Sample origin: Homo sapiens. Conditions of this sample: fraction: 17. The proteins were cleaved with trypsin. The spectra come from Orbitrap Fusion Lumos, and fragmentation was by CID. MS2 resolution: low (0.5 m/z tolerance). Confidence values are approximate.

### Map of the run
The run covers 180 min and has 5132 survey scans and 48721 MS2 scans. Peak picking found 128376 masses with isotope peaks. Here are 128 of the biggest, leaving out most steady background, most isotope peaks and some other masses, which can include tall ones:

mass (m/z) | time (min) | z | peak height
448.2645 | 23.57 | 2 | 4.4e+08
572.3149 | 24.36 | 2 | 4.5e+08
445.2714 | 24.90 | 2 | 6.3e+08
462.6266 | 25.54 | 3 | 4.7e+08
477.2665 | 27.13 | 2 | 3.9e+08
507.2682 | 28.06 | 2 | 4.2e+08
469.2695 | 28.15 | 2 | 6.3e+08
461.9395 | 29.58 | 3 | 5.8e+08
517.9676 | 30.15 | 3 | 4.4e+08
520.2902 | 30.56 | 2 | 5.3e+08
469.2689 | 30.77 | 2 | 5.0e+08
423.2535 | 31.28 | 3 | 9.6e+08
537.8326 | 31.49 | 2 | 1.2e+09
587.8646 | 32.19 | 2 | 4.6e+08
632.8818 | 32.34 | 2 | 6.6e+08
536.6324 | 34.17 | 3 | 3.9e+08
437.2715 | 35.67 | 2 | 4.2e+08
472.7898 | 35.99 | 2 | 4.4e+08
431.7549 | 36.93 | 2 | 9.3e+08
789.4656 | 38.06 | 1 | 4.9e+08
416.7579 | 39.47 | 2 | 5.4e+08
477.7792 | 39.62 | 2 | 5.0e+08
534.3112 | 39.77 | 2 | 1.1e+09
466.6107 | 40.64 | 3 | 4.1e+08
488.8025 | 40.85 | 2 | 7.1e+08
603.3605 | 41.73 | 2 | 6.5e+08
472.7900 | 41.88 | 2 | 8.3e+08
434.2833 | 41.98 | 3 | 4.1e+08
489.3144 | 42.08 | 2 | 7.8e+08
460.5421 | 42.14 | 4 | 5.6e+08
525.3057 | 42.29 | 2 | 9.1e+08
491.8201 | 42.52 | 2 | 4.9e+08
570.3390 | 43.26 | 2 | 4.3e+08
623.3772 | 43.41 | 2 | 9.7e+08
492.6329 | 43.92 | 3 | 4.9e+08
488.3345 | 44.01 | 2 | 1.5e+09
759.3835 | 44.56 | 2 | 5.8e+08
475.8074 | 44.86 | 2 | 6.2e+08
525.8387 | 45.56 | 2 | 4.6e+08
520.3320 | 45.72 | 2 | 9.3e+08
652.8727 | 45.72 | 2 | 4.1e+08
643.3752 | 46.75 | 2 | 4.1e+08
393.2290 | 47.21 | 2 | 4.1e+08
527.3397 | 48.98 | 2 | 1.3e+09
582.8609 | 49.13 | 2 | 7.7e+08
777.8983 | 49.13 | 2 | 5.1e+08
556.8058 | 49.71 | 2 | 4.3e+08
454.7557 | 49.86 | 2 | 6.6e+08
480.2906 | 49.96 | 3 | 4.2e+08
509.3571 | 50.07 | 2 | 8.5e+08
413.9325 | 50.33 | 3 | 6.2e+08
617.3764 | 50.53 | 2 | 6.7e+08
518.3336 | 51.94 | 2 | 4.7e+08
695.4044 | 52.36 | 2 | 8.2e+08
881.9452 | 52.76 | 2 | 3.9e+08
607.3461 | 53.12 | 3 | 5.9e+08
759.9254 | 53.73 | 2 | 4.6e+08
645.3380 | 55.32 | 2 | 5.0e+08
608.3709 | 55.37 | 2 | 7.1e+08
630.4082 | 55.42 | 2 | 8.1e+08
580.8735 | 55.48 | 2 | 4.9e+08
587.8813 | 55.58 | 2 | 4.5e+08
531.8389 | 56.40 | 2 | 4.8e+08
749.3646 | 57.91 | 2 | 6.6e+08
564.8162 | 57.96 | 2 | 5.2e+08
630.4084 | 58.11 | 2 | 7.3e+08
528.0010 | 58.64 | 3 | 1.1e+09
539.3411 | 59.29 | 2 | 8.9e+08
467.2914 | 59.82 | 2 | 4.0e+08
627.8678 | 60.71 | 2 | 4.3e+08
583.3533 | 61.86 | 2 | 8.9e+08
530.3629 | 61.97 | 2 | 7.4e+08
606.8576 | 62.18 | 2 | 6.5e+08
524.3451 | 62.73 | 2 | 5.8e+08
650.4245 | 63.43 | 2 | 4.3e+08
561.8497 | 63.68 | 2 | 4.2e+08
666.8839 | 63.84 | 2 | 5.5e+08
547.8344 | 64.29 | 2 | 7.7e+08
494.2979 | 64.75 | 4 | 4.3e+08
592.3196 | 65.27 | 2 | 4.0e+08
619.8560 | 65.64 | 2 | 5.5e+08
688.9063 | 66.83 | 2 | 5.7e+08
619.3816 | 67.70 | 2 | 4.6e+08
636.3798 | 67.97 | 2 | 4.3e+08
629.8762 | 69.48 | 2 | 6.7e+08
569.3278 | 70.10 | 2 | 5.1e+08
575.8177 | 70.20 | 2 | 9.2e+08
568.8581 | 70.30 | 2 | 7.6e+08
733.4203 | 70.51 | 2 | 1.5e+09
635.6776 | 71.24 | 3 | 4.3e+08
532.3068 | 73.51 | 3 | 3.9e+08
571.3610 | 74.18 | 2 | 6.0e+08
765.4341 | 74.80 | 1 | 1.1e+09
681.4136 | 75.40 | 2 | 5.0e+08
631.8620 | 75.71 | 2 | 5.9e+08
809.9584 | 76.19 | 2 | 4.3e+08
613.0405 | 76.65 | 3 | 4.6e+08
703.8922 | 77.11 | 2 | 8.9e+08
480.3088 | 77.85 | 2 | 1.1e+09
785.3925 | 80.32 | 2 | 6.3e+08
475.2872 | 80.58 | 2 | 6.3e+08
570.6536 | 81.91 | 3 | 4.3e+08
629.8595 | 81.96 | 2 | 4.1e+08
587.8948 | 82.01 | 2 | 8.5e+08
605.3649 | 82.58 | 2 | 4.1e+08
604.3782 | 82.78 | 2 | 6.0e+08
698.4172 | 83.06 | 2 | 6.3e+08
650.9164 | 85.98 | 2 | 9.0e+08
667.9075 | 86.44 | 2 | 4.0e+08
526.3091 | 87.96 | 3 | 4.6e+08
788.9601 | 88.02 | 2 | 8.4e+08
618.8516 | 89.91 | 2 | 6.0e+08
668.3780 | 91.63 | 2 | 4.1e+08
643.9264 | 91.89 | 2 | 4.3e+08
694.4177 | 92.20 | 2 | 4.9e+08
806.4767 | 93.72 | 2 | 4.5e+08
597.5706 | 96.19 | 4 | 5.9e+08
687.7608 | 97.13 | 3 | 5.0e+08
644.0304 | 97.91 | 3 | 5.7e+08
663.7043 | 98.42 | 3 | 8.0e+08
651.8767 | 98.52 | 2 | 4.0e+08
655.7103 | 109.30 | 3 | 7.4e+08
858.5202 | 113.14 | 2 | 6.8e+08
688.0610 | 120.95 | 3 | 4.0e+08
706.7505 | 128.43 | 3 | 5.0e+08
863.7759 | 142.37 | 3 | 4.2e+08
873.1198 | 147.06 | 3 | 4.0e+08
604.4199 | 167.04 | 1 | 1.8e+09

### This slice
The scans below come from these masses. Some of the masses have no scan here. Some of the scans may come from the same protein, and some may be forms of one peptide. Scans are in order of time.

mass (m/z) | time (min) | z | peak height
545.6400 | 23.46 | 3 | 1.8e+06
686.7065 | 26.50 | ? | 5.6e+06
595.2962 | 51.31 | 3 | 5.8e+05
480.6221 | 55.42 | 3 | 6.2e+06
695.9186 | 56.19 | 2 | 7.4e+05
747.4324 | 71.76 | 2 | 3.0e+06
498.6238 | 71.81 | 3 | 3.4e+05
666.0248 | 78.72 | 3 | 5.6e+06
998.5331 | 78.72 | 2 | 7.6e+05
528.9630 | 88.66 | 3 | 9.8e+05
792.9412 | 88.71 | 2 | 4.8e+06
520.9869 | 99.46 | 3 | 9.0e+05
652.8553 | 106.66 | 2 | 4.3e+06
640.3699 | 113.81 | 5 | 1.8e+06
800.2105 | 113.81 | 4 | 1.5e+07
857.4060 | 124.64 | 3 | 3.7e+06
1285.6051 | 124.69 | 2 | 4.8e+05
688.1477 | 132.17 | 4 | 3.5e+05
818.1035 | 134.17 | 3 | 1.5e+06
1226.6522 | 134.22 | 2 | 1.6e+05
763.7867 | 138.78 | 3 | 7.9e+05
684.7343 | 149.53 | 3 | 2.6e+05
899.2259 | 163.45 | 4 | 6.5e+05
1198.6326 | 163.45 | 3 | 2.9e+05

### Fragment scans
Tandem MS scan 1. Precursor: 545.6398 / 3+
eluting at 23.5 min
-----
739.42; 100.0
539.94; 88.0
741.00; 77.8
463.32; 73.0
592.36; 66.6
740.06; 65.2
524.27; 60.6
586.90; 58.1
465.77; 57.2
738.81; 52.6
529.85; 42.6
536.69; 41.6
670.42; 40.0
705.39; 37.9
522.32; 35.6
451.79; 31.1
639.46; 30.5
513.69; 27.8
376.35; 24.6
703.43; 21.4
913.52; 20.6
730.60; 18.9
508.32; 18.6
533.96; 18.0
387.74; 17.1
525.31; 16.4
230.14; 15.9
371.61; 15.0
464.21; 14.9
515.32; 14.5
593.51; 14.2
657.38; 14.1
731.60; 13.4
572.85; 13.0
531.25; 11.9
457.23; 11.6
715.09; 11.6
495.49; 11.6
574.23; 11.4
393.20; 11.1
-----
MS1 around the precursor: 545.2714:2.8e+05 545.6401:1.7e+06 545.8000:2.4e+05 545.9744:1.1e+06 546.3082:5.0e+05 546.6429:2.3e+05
Fragment ions: 376.35 [y1+ +K(tmt)], 463.32 [y2+ +S], 592.36 [y3+ +E], 705.39 [y4+ +L], 465.77 [b5++], 522.32 [b6++ +L], 586.90 [b7++ +E], 657.38 [b3-NH3+], 539.94 [p-H2O+++], 464.21 [y2+ isotope], 593.51 [y3+ isotope]
Putative IDs:
  (tmt)-RQC(cam)QQLESK(tmt) (0.99)

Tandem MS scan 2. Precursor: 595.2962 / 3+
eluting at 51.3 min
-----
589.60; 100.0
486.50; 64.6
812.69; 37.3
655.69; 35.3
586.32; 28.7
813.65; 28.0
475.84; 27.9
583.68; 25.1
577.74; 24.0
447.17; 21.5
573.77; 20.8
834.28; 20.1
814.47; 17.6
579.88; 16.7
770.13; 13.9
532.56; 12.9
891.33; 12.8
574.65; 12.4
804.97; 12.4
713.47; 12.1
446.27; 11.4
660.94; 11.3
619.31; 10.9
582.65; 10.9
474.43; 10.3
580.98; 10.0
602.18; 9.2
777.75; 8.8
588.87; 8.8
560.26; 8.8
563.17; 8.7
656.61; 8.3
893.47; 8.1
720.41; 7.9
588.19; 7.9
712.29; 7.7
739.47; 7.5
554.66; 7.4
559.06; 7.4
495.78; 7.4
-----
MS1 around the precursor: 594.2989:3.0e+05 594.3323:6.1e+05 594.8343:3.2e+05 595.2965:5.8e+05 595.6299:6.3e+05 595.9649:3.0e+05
Fragment ions: 474.43 [y3+ +LWR], 602.18 [y4+ +Q], 739.47 [y5+ +H], 893.47 [y7+ +PG], 447.17 [y7++], 475.84 [y8++ +G], 713.47 [y12++], 619.31 [b3+ +(tmt)-EME], 720.41 [b4+ +T], 834.28 [b5+ +N], 891.33 [b6+ +G], 446.27 [b6++], 655.69 [b10++], 712.29 [b11++ +L], 589.60 [p-H2O+++]
Putative IDs:
  (tmt)-EMETNGPGHQLWR (0.99)

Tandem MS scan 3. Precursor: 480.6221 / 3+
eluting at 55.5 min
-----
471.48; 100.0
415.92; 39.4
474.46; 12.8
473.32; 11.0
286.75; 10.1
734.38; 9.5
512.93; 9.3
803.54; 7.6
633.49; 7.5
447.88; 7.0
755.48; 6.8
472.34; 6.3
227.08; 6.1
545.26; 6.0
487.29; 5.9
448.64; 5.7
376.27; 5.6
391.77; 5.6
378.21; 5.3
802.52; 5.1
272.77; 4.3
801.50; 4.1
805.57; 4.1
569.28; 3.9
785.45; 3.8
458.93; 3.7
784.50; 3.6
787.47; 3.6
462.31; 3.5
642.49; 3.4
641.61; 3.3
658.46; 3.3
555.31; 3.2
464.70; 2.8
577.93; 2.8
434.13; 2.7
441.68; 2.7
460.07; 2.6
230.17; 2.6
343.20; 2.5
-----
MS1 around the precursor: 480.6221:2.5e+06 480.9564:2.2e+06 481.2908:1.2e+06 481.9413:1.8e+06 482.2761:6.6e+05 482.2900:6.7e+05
Fragment ions: 415.92 [y3+ +LQR], 545.26 [y4+ +E], 658.46 [y5+ +L], 755.48 [y6+ +P], 378.21 [y6++], 286.75 [b3++ +(tmt)-RGE], 391.77 [b5++ +IP], 512.93 [b7++ +LE], 569.28 [b8++ +L], 633.49 [b9++ +Q], 555.31 [b3-NH3+], 474.46 [p-H2O+++]
Putative IDs:
  (tmt)-RGEIPLELQR (0.99)

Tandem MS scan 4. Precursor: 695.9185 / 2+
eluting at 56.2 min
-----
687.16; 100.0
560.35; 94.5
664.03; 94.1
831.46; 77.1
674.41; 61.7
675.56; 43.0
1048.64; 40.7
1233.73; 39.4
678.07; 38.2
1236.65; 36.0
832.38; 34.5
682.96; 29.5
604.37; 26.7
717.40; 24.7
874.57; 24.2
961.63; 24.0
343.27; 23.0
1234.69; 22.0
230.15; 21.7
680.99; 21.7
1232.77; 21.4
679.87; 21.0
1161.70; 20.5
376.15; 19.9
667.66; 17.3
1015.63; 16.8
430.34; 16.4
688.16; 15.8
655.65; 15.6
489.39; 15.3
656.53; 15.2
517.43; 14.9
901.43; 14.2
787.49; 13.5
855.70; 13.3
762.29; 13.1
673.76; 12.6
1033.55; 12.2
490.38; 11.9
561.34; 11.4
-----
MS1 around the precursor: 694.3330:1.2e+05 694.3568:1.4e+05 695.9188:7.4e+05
Fragment ions: 376.15 [y1+ +K(tmt)], 560.35 [y3+ +PS], 674.41 [y4+ +N], 787.49 [y5+ +L], 874.57 [y6+ +S], 961.63 [y7+ +S], 1048.64 [y8+ +S], 343.27 [b1+ +(tmt)-L], 430.34 [b2+ +S], 517.43 [b3+ +S], 604.37 [b4+ +S], 717.40 [b5+ +L], 831.46 [b6+ +N], 1015.63 [b8+ +PS], 489.39 [a3+], 687.16 [p-H2O++], 561.34 [y3+ isotope], 832.38 [b6+ isotope]
Putative IDs:
  (tmt)-LSSSLNPSK(tmt) (0.99)

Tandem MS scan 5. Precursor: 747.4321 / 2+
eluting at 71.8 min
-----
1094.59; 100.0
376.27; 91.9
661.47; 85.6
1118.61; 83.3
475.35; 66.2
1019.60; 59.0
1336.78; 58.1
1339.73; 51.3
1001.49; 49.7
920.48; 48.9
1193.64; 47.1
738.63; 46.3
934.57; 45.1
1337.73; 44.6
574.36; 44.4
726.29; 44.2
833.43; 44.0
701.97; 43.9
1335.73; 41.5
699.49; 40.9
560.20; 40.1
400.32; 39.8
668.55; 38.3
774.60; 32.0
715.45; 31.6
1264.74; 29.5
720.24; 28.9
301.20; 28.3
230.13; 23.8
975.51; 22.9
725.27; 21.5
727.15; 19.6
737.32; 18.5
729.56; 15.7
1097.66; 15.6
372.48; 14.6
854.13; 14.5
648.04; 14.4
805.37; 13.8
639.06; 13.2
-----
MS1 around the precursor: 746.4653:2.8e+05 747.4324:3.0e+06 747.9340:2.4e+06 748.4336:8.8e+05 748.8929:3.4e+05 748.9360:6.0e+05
Fragment ions: 376.27 [y1+ +K(tmt)], 475.35 [y2+ +V], 574.36 [y3+ +V], 661.47 [y4+ +S], 774.60 [y5+ +L], 934.57 [y6+ +C(cam)], 1094.59 [y7+ +C(cam)], 1193.64 [y8+ +V], 301.20 [b1+ +(tmt)-A], 400.32 [b2+ +V], 560.20 [b3+ +C(cam)], 720.24 [b4+ +C(cam)], 833.43 [b5+ +L], 920.48 [b6+ +S], 1019.60 [b7+ +V], 1118.61 [b8+ +V], 1001.49 [b7-H2O+], 805.37 [a5+], 738.63 [p-H2O++]
Putative IDs:
  (tmt)-AVC(cam)C(cam)LSVVK(tmt) (0.99)

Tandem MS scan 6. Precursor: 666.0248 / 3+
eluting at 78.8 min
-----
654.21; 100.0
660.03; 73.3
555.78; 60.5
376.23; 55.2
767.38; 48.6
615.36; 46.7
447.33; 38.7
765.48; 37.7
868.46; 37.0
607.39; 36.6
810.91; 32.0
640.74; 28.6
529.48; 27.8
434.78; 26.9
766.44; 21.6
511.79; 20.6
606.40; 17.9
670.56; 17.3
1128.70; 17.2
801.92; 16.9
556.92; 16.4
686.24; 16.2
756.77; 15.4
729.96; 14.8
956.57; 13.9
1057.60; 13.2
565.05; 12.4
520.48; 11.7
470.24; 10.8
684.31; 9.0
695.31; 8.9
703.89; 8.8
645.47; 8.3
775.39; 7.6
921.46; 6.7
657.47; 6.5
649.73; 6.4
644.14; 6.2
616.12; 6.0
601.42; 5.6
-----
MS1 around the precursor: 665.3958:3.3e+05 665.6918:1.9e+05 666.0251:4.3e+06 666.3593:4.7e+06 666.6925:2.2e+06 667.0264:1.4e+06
Fragment ions: 376.23 [y1+ +K(tmt)], 447.33 [y2+ +A], 607.39 [y3+ +C(cam)], 767.38 [y4+ +C(cam)], 868.46 [y5+ +T], 434.78 [y5++], 670.56 [b4+], 956.57 [b8+], 1057.60 [b9+ +T], 1128.70 [b10+ +A], 565.05 [b10++], 615.36 [b11++ +T], 695.31 [b12++ +C(cam)], 775.39 [b13++ +C(cam)], 810.91 [b14++ +A], 921.46 [y6-H2O+], 511.79 [y7-H2O++], 555.78 [b10-H2O++], 606.40 [b11-H2O++], 801.92 [b14-H2O++], 520.48 [b9-H2O++ or y7++], 529.48 [b9++ or a3+], 660.03 [p-H2O+++]
Putative IDs:
  (tmt)-ITIIGGGDTATC(cam)C(cam)AK(tmt) (0.99)

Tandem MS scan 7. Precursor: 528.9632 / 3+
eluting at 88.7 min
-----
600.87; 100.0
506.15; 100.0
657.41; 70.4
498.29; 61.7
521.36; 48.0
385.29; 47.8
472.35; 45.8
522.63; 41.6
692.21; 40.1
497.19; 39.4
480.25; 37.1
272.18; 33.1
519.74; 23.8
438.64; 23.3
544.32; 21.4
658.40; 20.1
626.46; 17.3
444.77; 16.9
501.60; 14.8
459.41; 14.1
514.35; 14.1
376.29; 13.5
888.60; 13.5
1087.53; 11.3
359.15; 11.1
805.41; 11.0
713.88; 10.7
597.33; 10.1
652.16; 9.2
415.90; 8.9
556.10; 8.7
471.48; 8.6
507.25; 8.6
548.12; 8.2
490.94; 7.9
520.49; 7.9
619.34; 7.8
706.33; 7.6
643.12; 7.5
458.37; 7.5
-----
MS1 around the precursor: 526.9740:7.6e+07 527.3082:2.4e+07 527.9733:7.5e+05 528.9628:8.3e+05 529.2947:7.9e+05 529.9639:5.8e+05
Fragment ions: 272.18 [y2+ +PR], 385.29 [y3+ +L], 498.29 [y4+ +I], 626.46 [y5+ +Q], 888.60 [b6+], 444.77 [b6++], 480.25 [b7++ +A], 1087.53 [b8+ +Q], 544.32 [b8++], 600.87 [b9++ +I], 657.41 [b10++ +L], 706.33 [b11++ +P], 471.48 [b7-H2O++]
Putative IDs:
  (tmt)-TVDIDDAQILPR (0.99)

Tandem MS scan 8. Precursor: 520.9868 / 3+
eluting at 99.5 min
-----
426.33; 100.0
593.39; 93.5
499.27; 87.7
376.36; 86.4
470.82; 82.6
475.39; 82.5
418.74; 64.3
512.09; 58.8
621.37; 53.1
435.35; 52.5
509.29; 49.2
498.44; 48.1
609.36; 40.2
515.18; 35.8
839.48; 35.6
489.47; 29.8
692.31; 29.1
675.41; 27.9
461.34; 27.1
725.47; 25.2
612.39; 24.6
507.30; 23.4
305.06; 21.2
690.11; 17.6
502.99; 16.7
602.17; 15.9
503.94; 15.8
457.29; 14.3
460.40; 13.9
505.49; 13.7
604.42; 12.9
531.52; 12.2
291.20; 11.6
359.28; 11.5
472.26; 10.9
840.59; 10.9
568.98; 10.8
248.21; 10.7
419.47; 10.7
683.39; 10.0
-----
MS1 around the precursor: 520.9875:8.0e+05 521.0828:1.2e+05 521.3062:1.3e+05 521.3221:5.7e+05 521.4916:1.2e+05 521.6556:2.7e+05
Fragment ions: 376.36 [y1+ +K(tmt)], 507.30 [y2+ +M], 621.37 [y3+ +N], 692.31 [y4+ +A], 683.39 [b4+], 435.35 [b6++ +SV], 470.82 [b7++ +A], 593.39 [b9++ +NM], 359.28 [y1-NH3+], 604.42 [y3-NH3+], 675.41 [y4-NH3+], 426.33 [b6-H2O++], 515.18 [p-H2O+++]
Putative IDs:
  (tmt)-LVLQSVANMK(tmt) (0.90)

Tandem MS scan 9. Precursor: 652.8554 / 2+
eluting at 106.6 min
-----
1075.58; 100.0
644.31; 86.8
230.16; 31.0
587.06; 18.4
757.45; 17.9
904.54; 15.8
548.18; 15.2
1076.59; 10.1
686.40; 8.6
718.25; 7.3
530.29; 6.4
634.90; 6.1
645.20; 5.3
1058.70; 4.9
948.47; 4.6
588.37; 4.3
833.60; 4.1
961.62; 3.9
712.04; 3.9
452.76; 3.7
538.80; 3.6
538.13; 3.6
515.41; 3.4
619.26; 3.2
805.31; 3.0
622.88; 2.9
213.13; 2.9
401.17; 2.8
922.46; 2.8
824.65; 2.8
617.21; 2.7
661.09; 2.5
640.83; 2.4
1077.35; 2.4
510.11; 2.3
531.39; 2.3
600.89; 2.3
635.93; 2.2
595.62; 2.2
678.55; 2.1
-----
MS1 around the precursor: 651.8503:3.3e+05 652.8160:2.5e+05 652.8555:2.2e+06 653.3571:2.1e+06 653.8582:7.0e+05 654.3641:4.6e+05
Fragment ions: 230.16 [y2+ +PN], 401.17 [y4+ +GN], 548.18 [y5+ +F], 515.41 [b3+ +(tmt)-TIA], 757.45 [b5+ +EI], 904.54 [b6+ +F], 961.62 [b7+ +G], 1075.58 [b8+ +N], 213.13 [y2-NH3+], 530.29 [y5-H2O+], 1058.70 [b8-NH3+], 531.39 [y5-H2O+ isotope], 1076.59 [b8+ isotope]
Putative IDs:
  (tmt)-TIAEIFGNPN (0.99)

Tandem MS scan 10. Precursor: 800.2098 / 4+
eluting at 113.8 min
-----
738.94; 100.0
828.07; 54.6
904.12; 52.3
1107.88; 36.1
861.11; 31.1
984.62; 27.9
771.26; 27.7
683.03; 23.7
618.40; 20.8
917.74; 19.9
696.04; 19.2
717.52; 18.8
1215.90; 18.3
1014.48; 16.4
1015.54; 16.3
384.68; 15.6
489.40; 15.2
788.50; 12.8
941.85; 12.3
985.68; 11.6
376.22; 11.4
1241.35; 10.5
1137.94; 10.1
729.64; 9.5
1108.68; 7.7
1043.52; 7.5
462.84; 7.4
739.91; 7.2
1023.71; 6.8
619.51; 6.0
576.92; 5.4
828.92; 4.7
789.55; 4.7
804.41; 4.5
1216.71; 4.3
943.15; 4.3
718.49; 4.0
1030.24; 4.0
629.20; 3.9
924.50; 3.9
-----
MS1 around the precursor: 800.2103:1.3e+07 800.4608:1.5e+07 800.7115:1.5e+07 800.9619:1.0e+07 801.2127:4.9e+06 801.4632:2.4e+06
Fragment ions: 376.22 [y1+ +K(tmt)], 489.40 [y2+ +L], 618.40 [y3+ +E], 717.52 [y4+ +V], 788.50 [y5+ +A], 984.62 [y7+ +PV], 738.94 [y11++], 917.74 [y12++ +K(tmt)], 1023.71 [y14++ +PD], 1137.94 [y16++ +PM], 1215.90 [y18++ +GV], 384.68 [b5++], 924.50 [b7+ +GV], 462.84 [b7++], 576.92 [b9++ +PM], 943.15 [b13++], 696.04 [b15+++ +SL], 1107.88 [b16++ +E], 771.26 [b17+++ +P], 1241.35 [b19++ +VA], 828.07 [b19+++], 861.11 [b20+++ +V], 904.12 [b21+++ +E], 941.85 [b22+++ +L], 683.03 [b11++ or y14+++], 619.51 [y3+ isotope], 718.49 [y4+ isotope], 789.55 [y5+ isotope], 985.68 [y7+ isotope]
Putative IDs:
  (tmt)-LGRPDGVPMPDK(tmt)YSLEPVAVELK(tmt) (0.99)

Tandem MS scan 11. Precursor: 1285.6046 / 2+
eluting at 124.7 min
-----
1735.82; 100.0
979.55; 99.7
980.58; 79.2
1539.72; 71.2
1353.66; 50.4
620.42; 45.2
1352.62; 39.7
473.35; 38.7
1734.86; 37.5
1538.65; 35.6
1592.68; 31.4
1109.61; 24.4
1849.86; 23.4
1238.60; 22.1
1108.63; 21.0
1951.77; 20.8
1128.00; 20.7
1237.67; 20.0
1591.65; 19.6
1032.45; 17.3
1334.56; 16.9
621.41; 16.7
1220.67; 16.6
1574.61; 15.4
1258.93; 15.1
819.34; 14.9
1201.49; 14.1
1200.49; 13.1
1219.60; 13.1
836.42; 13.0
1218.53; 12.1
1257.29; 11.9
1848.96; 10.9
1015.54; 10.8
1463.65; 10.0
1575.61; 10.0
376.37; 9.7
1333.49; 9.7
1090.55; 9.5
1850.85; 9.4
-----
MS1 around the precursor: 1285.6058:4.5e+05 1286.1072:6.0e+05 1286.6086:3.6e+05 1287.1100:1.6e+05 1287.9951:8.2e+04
Fragment ions: 376.37 [y1+ +K(tmt)], 473.35 [y2+ +P], 620.42 [y3+ +F], 979.55 [y6+ +PFD], 1108.63 [y7+ +E], 1237.67 [y8+ +E], 1352.62 [y9+ +D], 1538.65 [y10+ +W], 1734.86 [y12+ +PV], 1848.96 [y13+ +N], 1128.00 [y17++], 836.42 [b8+], 1032.45 [b10+ +PV], 1218.53 [b11+ +W], 1333.49 [b12+ +D], 1591.65 [b14+ +EE], 1090.55 [y7-H2O+], 1219.60 [y8-H2O+], 1220.67 [y8-NH3+], 1334.56 [y9-H2O+], 819.34 [b8-NH3+], 1015.54 [b10-NH3+], 1200.49 [b11-H2O+], 1201.49 [b11-NH3+], 1574.61 [b14-NH3+], 621.41 [y3+ isotope], 980.58 [y6+ isotope], 1575.61 [b14-NH3+ isotope]
Putative IDs:
  TSQGNSFNPVWDEEPFDFPK(tmt) (0.99)

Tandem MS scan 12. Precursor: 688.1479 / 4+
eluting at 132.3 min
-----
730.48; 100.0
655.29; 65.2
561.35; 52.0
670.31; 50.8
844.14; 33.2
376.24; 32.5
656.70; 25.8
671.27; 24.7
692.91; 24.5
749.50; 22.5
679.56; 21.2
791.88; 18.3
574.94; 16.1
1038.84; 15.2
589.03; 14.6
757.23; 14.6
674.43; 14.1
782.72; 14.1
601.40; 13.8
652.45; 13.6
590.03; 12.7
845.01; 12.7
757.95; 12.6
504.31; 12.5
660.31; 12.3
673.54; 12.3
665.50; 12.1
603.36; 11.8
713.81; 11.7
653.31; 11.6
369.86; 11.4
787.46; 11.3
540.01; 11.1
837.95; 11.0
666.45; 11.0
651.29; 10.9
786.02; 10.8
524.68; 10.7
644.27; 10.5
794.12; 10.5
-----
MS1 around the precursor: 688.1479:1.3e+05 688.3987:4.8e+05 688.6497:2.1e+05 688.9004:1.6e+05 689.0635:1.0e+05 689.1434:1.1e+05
Fragment ions: 376.24 [y1+ +K(tmt)], 504.31 [y2+ +Q], 561.35 [y3+ +G], 674.43 [y4+ +I], 837.95 [y11++], 589.03 [b9++], 1038.84 [b15++], 787.46 [y5+ or y10++]
Putative IDs:
  (tmt)-AFSEIQGLTDQADK(tmt)LIGQK(tmt) (0.90)

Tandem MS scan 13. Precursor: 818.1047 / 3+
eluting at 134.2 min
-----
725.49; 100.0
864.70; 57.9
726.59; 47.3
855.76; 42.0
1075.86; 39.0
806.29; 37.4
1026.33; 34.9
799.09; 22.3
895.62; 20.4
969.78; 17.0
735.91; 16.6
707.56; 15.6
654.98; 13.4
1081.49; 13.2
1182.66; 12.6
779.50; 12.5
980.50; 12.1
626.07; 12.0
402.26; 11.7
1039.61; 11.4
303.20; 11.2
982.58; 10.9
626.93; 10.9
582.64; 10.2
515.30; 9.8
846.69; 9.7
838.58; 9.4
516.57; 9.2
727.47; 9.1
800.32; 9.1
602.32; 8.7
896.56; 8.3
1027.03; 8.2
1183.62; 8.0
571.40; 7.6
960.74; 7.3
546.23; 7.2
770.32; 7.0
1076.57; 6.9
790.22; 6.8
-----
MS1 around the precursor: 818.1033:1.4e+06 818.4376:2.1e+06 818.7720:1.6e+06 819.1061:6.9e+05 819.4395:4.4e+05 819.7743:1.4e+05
Fragment ions: 303.20 [y2+ +QR], 402.26 [y3+ +V], 515.30 [y4+ +L], 725.49 [y6+ +PL], 838.58 [y7+ +L], 895.62 [y8+ +G], 982.58 [y9+ +S], 1039.61 [y10+ +G], 571.40 [b3+ +(tmt)-DLI], 980.50 [b6+ +YDM], 1081.49 [b7+ +T], 1182.66 [b8+ +T], 735.91 [b12++], 779.50 [b13++ +S], 864.70 [b15++ +GL], 969.78 [b17++ +PL], 1026.33 [b18++ +L], 1075.86 [b19++ +V], 654.98 [b10-H2O++], 770.32 [b13-H2O++], 799.09 [b14-H2O++], 855.76 [b15-H2O++], 960.74 [b17-H2O++], 707.56 [b11++ or y6-H2O+], 726.59 [y6+ isotope], 896.56 [y8+ isotope]
Putative IDs:
  (tmt)-DLIYDMTTSGSGSGLPLLVQR (0.99)

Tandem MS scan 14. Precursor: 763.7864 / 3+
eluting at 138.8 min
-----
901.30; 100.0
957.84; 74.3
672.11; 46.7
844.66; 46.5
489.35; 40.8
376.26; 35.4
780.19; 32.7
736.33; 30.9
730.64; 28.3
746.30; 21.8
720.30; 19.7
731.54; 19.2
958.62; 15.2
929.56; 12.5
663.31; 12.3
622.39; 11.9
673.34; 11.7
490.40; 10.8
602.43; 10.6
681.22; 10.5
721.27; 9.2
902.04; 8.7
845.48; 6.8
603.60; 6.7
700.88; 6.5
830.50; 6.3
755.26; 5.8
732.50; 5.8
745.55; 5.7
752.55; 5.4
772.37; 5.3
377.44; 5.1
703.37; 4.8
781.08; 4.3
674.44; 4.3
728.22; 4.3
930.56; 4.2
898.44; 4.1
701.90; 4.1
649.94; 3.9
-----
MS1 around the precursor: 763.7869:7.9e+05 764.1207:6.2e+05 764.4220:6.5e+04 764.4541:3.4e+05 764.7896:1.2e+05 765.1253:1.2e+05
Fragment ions: 376.26 [y1+ +K(tmt)], 489.35 [y2+ +I], 602.43 [y3+ +I], 830.50 [y5+ +VE], 929.56 [y6+ +V], 772.37 [b5+], 681.22 [b10++], 730.64 [b11++ +V], 780.19 [b12++ +V], 844.66 [b13++ +E], 901.30 [b14++ +I], 957.84 [b15++ +I], 622.39 [b9-H2O++], 672.11 [b10-H2O++], 377.44 [y1+ isotope], 490.40 [y2+ isotope], 930.56 [y6+ isotope]
Putative IDs:
  (tmt)-VDLTNPQYTVVVEIIK(tmt) (0.90)

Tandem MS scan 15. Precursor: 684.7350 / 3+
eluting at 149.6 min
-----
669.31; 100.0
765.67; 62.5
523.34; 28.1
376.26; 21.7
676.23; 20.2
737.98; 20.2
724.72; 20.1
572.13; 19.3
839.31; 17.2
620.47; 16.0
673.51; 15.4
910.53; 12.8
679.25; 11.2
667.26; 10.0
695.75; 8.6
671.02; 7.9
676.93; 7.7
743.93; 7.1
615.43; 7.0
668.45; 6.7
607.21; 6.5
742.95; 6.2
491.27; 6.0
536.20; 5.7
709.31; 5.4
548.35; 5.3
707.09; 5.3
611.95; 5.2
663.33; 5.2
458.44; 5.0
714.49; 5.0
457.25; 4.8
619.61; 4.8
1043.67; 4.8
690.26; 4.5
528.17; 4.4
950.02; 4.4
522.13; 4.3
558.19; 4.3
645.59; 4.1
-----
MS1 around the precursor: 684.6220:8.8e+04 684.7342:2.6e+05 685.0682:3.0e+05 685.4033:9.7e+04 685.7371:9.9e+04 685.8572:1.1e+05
Fragment ions: 376.26 [y1+ +K(tmt)], 523.34 [y2+ +F], 709.31 [y3+ +W], 910.53 [y5+ +SN], 676.23 [y9++], 458.44 [b7++], 1043.67 [b8+ +Q], 572.13 [b9++ +V], 615.43 [b10++ +S], 765.67 [b12++ +NW], 839.31 [b13++ +F], 673.51 [a5+]
Putative IDs:
  (tmt)-ITGLSLTQVSNWFK(tmt) (0.80)
  (tmt)-LTGLSLTQVSNWFK(tmt) (0.20)
I/L variants: identical fragment masses.

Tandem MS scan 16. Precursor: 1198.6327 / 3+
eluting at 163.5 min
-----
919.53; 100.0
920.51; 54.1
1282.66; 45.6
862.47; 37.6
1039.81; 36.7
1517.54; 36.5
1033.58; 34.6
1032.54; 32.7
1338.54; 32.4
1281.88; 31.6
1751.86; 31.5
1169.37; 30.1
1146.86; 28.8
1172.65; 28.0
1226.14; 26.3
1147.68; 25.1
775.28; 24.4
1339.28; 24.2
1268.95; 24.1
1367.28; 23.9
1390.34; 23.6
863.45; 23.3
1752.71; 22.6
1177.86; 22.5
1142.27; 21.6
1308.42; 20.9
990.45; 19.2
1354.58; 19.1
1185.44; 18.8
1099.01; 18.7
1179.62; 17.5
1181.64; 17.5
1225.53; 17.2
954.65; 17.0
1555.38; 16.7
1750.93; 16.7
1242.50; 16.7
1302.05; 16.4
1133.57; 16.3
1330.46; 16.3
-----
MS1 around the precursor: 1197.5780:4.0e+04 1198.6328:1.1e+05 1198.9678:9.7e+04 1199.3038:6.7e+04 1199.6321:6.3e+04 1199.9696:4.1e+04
Fragment ions: 775.28 [y5+], 862.47 [y6+ +S], 919.53 [y7+ +G], 1032.54 [y8+ +L], 1750.93 [b13+], 1146.86 [b19++], 1225.53 [b21++ +VG], 1281.88 [b22++ +I], 1338.54 [b23++ +L], 1308.42 [b9+ or y24++], 863.45 [y6+ isotope], 920.51 [y7+ isotope]
Putative IDs:
  (tmt)-VFEMIESQDPTMIGVAVDTVGILGSNVEGK(tmt) (0.90)

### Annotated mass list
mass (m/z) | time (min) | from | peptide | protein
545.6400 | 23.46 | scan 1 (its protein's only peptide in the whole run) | (tmt)-RQC(cam)QQLESK(tmt) | WHAMM (rests on one peptide)
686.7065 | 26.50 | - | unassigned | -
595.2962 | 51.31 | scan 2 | (tmt)-EMETNGPGHQLWR | ATR
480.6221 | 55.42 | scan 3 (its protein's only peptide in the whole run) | (tmt)-RGEIPLELQR | UBXN2B (rests on one peptide)
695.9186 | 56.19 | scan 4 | (tmt)-LSSSLNPSK(tmt) | ATR
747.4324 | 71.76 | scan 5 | (tmt)-AVC(cam)C(cam)LSVVK(tmt) | THUMPD1
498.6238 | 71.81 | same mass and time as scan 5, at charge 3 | (tmt)-AVC(cam)C(cam)LSVVK(tmt) | THUMPD1
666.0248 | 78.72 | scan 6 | (tmt)-ITIIGGGDTATC(cam)C(cam)AK(tmt) | PGK1
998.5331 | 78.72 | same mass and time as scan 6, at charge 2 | (tmt)-ITIIGGGDTATC(cam)C(cam)AK(tmt) | PGK1
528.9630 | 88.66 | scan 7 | (tmt)-TVDIDDAQILPR | RALGAPA1
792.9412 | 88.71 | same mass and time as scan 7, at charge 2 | (tmt)-TVDIDDAQILPR | RALGAPA1
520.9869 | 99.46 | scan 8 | (tmt)-LVLQSVANMK(tmt) | SIX4
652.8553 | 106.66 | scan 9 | (tmt)-TIAEIFGNPN | PSMD5
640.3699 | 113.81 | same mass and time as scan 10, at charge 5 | (tmt)-LGRPDGVPMPDK(tmt)YSLEPVAVELK(tmt) | PGK1
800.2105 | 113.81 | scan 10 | (tmt)-LGRPDGVPMPDK(tmt)YSLEPVAVELK(tmt) | PGK1
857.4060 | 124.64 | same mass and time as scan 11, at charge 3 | TSQGNSFNPVWDEEPFDFPK(tmt) | PLCB3
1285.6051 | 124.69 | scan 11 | TSQGNSFNPVWDEEPFDFPK(tmt) | PLCB3
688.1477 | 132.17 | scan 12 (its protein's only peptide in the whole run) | (tmt)-AFSEIQGLTDQADK(tmt)LIGQK(tmt) | MGA (rests on one peptide)
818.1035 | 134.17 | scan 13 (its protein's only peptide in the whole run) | (tmt)-DLIYDMTTSGSGSGLPLLVQR | TGFBR1 (rests on one peptide)
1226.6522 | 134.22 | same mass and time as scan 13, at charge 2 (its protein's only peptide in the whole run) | (tmt)-DLIYDMTTSGSGSGLPLLVQR | TGFBR1 (rests on one peptide)
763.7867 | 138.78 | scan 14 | (tmt)-VDLTNPQYTVVVEIIK(tmt) | THUMPD1
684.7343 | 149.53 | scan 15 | (tmt)-ITGLSLTQVSNWFK(tmt) (I or L uncertain) | SIX4 (or a close relative)
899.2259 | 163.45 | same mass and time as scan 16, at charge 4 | (tmt)-VFEMIESQDPTMIGVAVDTVGILGSNVEGK(tmt) | PSMD5
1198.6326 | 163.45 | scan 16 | (tmt)-VFEMIESQDPTMIGVAVDTVGILGSNVEGK(tmt) | PSMD5

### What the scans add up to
- Scans 2 and 4: 2 peptides of Serine/threonine-protein kinase ATR (ATR, Q13535). These scans cover residues 434-442 and 1432-1444 of its 2644 residues.
- Scans 5 and 14: 2 peptides of THUMP domain-containing protein 1 (THUMPD1, Q9NXG2). These scans cover residues 230-254 of its 353 residues.
- Scans 6 and 10: 2 peptides of Phosphoglycerate kinase 1 (PGK1, P00558). These scans cover residues 64-86 and 368-382 of its 417 residues.
- Scans 8 and 15: 2 peptides of Homeobox protein SIX4 (SIX4, Q9UIU6). These scans cover residues 259-272 and 713-722 of its 781 residues. 1 of the peptides could also come from a close relative.
- Scans 9 and 16: 2 peptides of 26S proteasome non-ATPase regulatory subunit 5 (PSMD5, Q16401). These scans cover residues 300-329 and 468-477 of its 504 residues.